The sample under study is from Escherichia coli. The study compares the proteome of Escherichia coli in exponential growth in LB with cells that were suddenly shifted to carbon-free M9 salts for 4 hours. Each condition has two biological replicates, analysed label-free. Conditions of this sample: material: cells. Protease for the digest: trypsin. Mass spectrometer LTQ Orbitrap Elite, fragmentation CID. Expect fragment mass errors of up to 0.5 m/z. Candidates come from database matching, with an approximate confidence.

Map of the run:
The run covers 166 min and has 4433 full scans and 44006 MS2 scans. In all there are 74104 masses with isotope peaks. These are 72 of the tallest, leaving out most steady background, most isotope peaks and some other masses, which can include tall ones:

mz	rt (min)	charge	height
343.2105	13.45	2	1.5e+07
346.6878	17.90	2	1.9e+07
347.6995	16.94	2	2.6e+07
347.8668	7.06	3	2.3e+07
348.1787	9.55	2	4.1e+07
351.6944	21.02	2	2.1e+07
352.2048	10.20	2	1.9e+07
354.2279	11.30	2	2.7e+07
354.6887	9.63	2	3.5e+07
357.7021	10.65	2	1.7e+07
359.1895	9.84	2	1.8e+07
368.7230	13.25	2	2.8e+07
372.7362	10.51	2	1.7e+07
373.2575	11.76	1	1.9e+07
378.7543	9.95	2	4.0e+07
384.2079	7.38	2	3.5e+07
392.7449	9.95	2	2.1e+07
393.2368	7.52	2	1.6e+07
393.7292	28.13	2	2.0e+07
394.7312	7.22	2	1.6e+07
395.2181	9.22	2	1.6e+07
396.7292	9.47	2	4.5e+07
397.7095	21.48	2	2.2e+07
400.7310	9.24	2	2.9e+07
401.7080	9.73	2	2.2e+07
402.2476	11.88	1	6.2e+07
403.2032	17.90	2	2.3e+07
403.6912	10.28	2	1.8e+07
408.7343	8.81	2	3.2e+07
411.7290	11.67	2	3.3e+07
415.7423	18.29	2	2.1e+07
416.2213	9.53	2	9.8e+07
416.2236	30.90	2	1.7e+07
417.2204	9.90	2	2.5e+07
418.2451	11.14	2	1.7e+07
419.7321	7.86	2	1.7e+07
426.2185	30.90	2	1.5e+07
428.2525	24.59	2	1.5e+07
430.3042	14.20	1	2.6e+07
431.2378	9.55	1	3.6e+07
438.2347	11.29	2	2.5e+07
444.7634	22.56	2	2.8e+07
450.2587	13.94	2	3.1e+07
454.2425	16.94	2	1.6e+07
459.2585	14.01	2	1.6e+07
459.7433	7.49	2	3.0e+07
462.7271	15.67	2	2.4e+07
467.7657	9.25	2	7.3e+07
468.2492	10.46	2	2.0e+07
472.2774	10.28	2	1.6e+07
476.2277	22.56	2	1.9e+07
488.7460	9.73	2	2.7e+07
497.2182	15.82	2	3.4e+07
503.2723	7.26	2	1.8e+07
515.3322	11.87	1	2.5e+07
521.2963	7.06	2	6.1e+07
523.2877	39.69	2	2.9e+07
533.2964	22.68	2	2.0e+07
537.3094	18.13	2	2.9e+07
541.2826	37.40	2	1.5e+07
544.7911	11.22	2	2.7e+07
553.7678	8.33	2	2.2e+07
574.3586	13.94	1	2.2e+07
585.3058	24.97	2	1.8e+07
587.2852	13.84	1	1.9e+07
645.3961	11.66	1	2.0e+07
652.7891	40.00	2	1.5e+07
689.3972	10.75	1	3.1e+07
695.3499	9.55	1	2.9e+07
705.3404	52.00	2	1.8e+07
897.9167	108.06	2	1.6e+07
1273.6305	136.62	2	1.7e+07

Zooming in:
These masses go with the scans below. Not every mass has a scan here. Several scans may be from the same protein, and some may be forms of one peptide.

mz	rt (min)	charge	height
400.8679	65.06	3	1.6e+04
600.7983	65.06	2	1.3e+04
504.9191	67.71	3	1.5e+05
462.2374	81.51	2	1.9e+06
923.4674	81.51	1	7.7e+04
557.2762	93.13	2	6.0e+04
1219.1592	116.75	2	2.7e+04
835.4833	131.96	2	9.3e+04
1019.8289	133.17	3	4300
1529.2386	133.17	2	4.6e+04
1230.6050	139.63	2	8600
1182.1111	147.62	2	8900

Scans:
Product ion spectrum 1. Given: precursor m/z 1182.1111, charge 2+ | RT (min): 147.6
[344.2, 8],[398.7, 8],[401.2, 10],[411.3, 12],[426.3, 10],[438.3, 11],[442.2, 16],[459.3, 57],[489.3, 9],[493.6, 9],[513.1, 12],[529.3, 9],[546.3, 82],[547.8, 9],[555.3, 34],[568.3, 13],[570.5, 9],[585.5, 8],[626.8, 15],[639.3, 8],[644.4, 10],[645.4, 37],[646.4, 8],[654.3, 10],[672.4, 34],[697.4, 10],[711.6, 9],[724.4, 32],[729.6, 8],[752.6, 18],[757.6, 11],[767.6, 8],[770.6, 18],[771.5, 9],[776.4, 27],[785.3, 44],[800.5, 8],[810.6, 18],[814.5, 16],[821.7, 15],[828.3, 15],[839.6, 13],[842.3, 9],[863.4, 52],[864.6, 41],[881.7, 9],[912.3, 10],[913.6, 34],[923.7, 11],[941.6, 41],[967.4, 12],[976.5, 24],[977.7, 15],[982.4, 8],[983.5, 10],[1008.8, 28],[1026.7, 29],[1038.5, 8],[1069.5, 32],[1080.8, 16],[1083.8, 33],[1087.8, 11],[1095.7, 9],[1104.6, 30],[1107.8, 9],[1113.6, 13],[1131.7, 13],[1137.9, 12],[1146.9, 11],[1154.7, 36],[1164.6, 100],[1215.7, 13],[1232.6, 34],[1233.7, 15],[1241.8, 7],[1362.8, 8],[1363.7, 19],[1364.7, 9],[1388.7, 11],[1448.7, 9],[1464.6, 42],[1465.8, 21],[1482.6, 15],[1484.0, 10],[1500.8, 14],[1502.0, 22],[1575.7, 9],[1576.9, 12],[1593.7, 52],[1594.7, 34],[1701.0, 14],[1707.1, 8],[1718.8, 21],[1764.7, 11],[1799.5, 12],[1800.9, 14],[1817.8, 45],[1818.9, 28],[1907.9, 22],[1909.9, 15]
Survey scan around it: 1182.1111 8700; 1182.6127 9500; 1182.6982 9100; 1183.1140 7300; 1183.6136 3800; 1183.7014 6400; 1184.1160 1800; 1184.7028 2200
Peak annotations: y4 (489.3), y5 +G (546.3), y6 +V (645.4), y7 +M (776.4), y8 +S (863.4), y9 +I (976.5), y10 +Q (1104.6), y11 +Q (1232.6), y12 +M (1363.7), y13 +T (1464.6), y14 +E (1593.7), y18 (1907.9), b12 (1131.7), b15 +QQI (1500.8), b17 +SM (1718.8), b18 +V (1817.8), y14-H2O (1575.7), b5-H2O (438.3), b8-H2O (639.3), b11-H2O (982.4), b12-H2O (1113.6), b13-H2O (1241.8), b15-H2O (1482.6), b18-NH3 (1800.9), y6 13C (646.4), y11 13C (1233.7), y12 13C (1364.7), y13 13C (1465.8), y14 13C (1594.7), b18 13C (1818.9)
Rank 1: GATLIGSGIETMQQISMVGNDLK (confident)
From: Metalloprotease TldD (tldD, P0AGG8)

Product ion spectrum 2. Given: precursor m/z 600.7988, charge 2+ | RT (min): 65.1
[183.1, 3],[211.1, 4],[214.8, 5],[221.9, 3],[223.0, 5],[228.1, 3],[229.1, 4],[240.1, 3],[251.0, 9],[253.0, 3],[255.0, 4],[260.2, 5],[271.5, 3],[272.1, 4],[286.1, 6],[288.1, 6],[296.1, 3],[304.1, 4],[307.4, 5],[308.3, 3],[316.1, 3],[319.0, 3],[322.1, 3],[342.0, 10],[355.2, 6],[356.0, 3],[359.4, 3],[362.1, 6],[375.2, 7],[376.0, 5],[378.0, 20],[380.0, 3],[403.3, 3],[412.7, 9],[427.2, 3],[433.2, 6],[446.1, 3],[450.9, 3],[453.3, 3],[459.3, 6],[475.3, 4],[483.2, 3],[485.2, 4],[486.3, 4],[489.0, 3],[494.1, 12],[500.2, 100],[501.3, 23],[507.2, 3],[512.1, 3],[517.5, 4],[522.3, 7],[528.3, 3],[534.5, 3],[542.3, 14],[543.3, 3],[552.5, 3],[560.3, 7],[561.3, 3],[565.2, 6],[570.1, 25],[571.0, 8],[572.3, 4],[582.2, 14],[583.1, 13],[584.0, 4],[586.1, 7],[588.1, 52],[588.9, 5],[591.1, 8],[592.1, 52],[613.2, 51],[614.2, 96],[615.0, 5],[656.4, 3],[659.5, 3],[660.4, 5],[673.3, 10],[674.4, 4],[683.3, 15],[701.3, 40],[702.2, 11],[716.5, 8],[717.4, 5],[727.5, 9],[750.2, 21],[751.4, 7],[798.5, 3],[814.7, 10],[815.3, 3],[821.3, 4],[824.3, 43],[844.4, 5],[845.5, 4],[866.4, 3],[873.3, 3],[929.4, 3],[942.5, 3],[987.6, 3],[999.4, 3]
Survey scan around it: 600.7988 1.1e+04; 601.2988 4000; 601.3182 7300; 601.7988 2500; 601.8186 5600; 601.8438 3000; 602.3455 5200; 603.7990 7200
Peak annotations: y2 +PR (272.1), y4 +PM (500.2), y5 +L (613.2), y6 +H (750.2), b3 +ESY (380.0), b5 +AH (588.1), b6 +L (701.3), b8 +PM (929.4), y2-NH3 (255.0), b3-H2O (362.1), b5-H2O (570.1), b6-H2O (683.3), prec-H2O 2+ (592.1), y4 13C (501.3), b5-H2O 13C (571.0), b6 13C (702.2), y6 13C (751.4)
Rank 1: ESYAHLPMPR (confident)
From: Metalloprotease TldD (tldD, P0AGG8)

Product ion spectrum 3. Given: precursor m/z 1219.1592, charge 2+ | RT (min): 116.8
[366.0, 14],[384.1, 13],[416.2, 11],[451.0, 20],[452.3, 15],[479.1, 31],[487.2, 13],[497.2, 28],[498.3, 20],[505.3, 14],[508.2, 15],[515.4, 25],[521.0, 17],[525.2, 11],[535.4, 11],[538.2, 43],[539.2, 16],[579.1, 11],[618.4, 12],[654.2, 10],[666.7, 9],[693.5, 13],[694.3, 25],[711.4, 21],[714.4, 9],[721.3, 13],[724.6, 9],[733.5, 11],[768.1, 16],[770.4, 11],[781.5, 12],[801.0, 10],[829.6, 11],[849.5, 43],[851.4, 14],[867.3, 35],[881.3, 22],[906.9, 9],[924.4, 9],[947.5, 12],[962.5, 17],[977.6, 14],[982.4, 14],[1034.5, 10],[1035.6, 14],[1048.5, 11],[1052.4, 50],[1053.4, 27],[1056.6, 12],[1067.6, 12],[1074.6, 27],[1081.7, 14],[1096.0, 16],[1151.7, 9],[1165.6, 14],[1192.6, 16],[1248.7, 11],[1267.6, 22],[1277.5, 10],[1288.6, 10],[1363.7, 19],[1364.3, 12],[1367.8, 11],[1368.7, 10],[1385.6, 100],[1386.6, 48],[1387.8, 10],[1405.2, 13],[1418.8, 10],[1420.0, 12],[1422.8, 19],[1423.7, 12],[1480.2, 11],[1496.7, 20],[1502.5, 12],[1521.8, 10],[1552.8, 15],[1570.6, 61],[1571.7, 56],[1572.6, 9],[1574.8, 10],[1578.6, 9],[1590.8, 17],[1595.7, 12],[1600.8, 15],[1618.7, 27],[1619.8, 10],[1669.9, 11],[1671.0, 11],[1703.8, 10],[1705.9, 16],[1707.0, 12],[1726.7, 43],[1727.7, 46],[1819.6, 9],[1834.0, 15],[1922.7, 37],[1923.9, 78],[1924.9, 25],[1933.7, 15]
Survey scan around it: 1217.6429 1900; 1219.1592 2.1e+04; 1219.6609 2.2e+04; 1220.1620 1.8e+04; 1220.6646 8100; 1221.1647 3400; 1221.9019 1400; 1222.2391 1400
Peak annotations: y6 (505.3), y7 +L (618.4), y11 (1074.6), y13 +TL (1288.6), y14 +P (1385.6), y14 2+ (693.5), y16 +GQ (1570.6), y17 +V (1669.9), y18 +G (1726.7), y20 +PV (1922.7), b7 (711.4), b8 +G (768.1), b9 +V (867.3), b10 +G (924.4), b11 +Q (1052.4), b14 +PTL (1363.7), b16 +KV (1590.8), b17 +D (1705.9), y15-NH3 (1496.7), b4-H2O (384.1), b5-H2O (497.2), b7-NH3 (694.3), b9-H2O (849.5), a5 or y6-H2O (487.2), b11 13C (1053.4), y14 13C (1386.6), y16 13C (1571.7), y17 13C (1671.0), b17 13C (1707.0), y18 13C (1727.7)
Rank 1: EGQSLPVGVGQPTLKVDNLTVGGTA (confident)
From: Metalloprotease TldD (tldD, P0AGG8)

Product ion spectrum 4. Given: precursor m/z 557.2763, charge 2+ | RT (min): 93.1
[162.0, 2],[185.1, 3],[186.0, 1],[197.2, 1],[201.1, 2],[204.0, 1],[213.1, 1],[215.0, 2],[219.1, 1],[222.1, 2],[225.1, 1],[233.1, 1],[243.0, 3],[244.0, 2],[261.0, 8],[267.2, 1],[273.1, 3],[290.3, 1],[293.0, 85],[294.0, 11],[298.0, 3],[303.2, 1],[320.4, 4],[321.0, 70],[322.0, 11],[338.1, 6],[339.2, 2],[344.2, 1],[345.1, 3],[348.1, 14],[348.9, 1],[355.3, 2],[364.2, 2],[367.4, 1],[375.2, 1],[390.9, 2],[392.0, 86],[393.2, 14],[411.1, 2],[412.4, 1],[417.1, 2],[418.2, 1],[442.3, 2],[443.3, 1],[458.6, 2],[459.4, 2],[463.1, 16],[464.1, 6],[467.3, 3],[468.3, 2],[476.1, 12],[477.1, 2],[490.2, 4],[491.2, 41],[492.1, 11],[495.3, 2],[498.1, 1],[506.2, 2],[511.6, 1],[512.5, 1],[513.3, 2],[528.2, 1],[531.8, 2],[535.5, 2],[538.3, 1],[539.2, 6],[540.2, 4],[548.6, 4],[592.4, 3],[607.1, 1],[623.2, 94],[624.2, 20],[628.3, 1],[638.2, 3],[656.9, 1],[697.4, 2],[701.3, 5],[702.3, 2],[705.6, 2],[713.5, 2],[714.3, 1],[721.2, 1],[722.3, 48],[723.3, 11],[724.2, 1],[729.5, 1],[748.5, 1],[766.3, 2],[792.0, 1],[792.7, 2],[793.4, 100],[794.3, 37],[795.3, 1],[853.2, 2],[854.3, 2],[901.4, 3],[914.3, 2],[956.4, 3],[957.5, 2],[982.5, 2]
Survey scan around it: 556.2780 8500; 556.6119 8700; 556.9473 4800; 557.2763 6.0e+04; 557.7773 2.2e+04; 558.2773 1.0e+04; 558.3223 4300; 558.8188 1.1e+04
Peak annotations: y3 +GGK (261.0), y4 +S (348.1), y5 +Q (476.1), y6 +F (623.2), y7 +V (722.3), y8 +A (793.4), y9 +Y (956.4), b2 +[Delta:H(2)C(2)]-MY (321.0), b3 +A (392.0), b4 +V (491.2), b5 +F (638.2), b7 +QS (853.2), y3-H2O (243.0), a2 (293.0), a4 (463.1), b3 13C (393.2), y5 13C (477.1), b4 13C (492.1), y6 13C (624.2), y7 13C (723.3), y8 13C (794.3), y9 13C (957.5)
Rank 1: [Delta:H(2)C(2)]-MYAVFQSGGK (leaning)
From: Large ribosomal subunit protein bL21 (rplU, P0AG49), if the peptide is right

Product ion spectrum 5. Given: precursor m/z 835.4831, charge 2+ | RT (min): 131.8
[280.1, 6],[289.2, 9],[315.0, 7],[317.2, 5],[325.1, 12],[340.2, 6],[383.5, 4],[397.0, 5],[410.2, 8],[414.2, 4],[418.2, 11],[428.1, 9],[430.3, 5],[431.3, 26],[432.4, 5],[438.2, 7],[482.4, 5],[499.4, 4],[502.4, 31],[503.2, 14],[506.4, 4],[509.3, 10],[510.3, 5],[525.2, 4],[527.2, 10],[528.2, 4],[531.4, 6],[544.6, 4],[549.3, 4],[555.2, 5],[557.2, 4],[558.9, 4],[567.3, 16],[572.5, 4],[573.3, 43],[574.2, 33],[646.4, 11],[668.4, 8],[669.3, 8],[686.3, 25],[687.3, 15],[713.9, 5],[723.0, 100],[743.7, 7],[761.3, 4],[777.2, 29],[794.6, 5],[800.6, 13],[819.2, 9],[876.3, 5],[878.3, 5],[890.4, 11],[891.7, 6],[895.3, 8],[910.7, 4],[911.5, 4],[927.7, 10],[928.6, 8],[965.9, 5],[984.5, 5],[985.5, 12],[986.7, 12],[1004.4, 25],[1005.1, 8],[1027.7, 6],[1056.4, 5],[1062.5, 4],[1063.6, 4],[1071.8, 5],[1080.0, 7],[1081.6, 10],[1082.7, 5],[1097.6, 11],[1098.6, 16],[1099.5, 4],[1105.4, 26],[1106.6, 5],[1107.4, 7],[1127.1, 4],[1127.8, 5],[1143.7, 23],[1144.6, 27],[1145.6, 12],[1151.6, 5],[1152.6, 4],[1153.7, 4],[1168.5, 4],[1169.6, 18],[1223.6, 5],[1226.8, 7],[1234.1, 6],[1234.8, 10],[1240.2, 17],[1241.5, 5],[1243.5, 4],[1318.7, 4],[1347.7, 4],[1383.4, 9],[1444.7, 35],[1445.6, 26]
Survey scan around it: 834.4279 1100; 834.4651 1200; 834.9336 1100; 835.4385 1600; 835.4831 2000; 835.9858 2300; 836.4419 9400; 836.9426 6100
Peak annotations: y3 +GLK (317.2), y4 +N (431.3), y5 +A (502.4), y6 +A (573.3), y7 +L (686.3), y9 +QL (927.7), y11 +SE (1143.7), b4 (428.1), b5 +V (527.2), b9 (984.5), b10 +L (1097.6), y4-NH3 (414.2), y7-H2O (668.4), b4-H2O (410.2), b5-H2O (509.3), b11-NH3 (1151.6), a5 (499.4), y4 13C (432.4), y5 13C (503.2), b5 13C (528.2), b11-NH3 13C (1152.6)
Rank 1: SLNLVSEQLLAANGLK (confident)
From: Metalloprotease TldD (tldD, P0AGG8)

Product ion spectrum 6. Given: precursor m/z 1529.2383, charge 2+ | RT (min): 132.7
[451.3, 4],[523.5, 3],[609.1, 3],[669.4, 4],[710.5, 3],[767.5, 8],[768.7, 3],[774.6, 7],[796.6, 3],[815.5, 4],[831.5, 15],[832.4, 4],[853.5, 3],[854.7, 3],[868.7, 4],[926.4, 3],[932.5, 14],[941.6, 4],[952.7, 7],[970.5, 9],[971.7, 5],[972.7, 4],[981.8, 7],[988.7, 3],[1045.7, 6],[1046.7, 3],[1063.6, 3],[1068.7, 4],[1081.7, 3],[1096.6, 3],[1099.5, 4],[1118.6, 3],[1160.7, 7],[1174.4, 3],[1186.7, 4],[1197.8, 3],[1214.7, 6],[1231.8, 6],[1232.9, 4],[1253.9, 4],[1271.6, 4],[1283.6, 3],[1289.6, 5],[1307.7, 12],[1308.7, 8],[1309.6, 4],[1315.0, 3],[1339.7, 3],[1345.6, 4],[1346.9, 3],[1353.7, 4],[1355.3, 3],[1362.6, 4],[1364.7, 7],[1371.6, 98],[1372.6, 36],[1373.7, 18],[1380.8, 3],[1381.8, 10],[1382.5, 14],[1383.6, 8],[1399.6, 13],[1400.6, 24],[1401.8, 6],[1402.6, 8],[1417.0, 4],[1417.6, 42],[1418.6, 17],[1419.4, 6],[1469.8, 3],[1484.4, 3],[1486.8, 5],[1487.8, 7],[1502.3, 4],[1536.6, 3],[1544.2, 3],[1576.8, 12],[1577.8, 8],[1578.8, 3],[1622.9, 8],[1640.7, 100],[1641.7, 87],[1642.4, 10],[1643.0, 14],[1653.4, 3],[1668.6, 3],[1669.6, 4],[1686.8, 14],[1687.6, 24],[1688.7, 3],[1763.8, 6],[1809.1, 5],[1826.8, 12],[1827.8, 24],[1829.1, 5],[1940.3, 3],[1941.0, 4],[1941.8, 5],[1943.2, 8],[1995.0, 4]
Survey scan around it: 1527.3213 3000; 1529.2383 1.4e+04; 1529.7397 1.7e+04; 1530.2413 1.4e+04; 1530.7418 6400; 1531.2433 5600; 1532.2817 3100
Peak annotations: y3 +M[Oxidation]ER (451.3), y7 (831.5), y8 +T (932.5), y9 +L (1045.7), y10 +D (1160.7), y12 +PN (1371.6), y13 +D (1486.8), y15 +PG (1640.7), y16 +W (1826.8), b13 (1417.6), b16 +PGD (1686.8), y12-H2O (1353.7), b10-H2O (970.5), b11-H2O (1099.5), b13-H2O (1399.6), b13-NH3 (1400.6), b16-H2O (1668.6), y7 13C (832.4), y9 13C (1046.7), y12 13C (1372.6), b13-NH3 13C (1401.8), b13 13C (1418.6), y15 13C (1641.7)
Rank 1: GGQLTTTTEVENWPGDPNDLTGPLLM[Oxidation]ER (fairly confident)
From: Thioredoxin reductase (trxB, P0A9P5)

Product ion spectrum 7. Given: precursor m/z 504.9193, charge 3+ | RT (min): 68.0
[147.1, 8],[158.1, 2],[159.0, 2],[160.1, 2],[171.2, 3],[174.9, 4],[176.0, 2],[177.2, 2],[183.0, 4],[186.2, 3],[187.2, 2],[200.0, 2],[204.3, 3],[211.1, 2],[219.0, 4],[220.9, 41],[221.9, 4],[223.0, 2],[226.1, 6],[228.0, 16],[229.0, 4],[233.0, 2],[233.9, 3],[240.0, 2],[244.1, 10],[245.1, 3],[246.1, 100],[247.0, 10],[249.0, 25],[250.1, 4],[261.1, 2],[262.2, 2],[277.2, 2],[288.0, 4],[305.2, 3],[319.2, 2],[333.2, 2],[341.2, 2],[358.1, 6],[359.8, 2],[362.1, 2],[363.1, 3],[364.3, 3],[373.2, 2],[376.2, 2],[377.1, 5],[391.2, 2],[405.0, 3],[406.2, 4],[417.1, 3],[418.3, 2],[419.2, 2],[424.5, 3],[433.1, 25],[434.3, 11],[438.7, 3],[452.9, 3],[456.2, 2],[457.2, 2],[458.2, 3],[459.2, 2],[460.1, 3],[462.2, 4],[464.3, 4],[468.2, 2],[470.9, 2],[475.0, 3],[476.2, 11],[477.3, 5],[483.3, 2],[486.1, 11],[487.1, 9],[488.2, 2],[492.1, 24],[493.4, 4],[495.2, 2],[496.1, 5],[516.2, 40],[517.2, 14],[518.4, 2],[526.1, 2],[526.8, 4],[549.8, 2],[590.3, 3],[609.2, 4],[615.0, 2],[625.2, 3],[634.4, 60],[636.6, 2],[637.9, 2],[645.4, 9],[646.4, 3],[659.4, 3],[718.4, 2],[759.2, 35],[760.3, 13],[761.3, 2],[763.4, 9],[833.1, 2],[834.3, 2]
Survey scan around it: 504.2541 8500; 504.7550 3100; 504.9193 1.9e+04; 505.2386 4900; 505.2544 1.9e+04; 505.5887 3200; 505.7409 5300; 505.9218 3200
Peak annotations: y1 +K (147.1), y2 +V (246.1), b2 +[Gln->pyro-Glu]-QQ (240.0), b5 +GHR (590.3), b6 +Q (718.4), b10 2+ (634.4), y2-H2O (228.0)
Rank 1: [Gln->pyro-Glu]-QQGHRQWFTDVK (confident)
From: Large ribosomal subunit protein bL21 (rplU, P0AG49)

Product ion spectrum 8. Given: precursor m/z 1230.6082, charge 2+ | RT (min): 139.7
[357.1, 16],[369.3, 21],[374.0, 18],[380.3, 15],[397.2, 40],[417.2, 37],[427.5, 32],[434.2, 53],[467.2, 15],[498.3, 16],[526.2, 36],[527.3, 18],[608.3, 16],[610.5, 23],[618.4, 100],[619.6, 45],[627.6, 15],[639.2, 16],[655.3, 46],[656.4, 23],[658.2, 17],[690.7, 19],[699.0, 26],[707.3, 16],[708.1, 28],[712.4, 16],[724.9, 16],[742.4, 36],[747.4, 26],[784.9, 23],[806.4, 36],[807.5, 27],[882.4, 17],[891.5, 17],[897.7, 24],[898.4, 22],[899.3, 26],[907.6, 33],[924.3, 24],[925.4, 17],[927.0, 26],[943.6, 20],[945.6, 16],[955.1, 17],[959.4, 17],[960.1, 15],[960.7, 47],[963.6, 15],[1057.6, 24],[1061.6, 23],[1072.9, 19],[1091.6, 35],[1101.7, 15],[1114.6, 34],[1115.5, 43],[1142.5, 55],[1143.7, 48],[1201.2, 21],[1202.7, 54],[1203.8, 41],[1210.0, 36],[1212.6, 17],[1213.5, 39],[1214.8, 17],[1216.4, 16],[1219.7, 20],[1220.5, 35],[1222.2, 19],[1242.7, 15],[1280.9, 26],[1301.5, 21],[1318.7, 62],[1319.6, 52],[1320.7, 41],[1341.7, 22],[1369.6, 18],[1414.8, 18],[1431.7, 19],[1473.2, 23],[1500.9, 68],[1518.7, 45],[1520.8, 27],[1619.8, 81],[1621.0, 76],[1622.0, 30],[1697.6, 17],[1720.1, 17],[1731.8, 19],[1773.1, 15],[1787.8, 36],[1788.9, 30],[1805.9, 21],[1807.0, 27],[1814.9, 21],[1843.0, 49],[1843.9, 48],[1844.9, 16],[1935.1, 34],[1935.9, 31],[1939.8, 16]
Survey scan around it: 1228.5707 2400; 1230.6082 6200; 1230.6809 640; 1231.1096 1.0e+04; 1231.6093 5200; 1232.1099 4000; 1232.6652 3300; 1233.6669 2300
Peak annotations: y4 (434.2), y6 +AI (618.4), y7 +E (747.4), y10 +GGV (960.7), y11 +M (1091.6), y12 +Q (1219.7), y12 2+ (610.5), y13 +V (1318.7), y14 +L (1431.7), y15 +S (1518.7), y16 +T (1619.8), y18 +SV (1805.9), y19 +E (1935.1), b3 +[Gln->pyro-Glu]-QRE (397.2), b4 +E (526.2), b5 +E (655.3), b6 +S (742.4), b10 (1142.5), b12 +VQ (1369.6), b13 +M (1500.9), b17 (1843.0), y10-NH3 (943.6), y14-NH3 (1414.8), b3-NH3 (380.3), a3 (369.3), a4 (498.3), a10 (1114.6), y6 13C (619.6), b5 13C (656.4), y13 13C (1319.6), y18 13C (1807.0), b17 13C (1843.9)
Rank 1: [Gln->pyro-Glu]-QREEESVTSLVQMGGVEAIGMAR (confident)
From: Protein PhoH (phoH, P0A9K2)

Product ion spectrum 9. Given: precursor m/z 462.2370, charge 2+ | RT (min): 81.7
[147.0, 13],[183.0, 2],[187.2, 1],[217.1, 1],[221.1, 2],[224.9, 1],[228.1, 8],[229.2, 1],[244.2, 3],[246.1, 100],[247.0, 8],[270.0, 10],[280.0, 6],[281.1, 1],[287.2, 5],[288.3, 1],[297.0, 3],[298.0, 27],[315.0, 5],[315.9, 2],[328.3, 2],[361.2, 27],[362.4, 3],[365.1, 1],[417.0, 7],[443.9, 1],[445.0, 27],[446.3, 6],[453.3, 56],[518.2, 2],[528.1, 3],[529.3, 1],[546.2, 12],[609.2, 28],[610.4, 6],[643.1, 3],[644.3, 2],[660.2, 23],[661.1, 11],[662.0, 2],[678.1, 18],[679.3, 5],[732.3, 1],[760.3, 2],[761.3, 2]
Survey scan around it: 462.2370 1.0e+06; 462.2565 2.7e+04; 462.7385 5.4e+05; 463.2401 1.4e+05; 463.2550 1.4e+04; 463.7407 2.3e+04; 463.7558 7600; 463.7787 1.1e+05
Peak annotations: y1 +K (147.0), y2 +V (246.1), y3 +D (361.2), y5 +FT (609.2), b2 +QW (315.0), b5 +FTD (678.1), y2-H2O (228.1), b2-H2O (297.0), b2-NH3 (298.0), b3-NH3 (445.0), b4-NH3 (546.2), b5-H2O (660.2), a2 (287.2), prec-H2O 2+ (453.3), y5 13C (610.4), b5 13C (679.3)
Rank 1: QWFTDVK (confident)
From: Large ribosomal subunit protein bL21 (rplU, P0AG49)

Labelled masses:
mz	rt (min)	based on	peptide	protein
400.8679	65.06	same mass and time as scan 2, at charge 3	ESYAHLPMPR	tldD
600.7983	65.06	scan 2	ESYAHLPMPR	tldD
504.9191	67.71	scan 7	[Gln->pyro-Glu]-QQGHRQWFTDVK	rplU
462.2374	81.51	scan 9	QWFTDVK	rplU
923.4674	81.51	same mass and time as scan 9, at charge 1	QWFTDVK	rplU
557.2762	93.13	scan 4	[Delta:H(2)C(2)]-MYAVFQSGGK (uncertain)	rplU, if the peptide is right
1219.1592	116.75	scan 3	EGQSLPVGVGQPTLKVDNLTVGGTA	tldD
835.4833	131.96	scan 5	SLNLVSEQLLAANGLK	tldD
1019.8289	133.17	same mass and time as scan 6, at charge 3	GGQLTTTTEVENWPGDPNDLTGPLLM[Oxidation]ER	trxB
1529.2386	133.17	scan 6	GGQLTTTTEVENWPGDPNDLTGPLLM[Oxidation]ER	trxB
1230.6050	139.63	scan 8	[Gln->pyro-Glu]-QREEESVTSLVQMGGVEAIGMAR	phoH
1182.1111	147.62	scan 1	GATLIGSGIETMQQISMVGNDLK	tldD

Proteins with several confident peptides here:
- Scans 1, 2, 3 and 5: 4 peptides of Metalloprotease TldD (tldD, P0AGG8). These scans cover residues 2-17, 353-362, 424-446 and 457-481 of its 481 residues.
- Scans 7 and 9: 2 peptides of Large ribosomal subunit protein bL21 (rplU, P0AG49). These scans cover residues 86-97 of its 103 residues. Scan 4 may belong here too.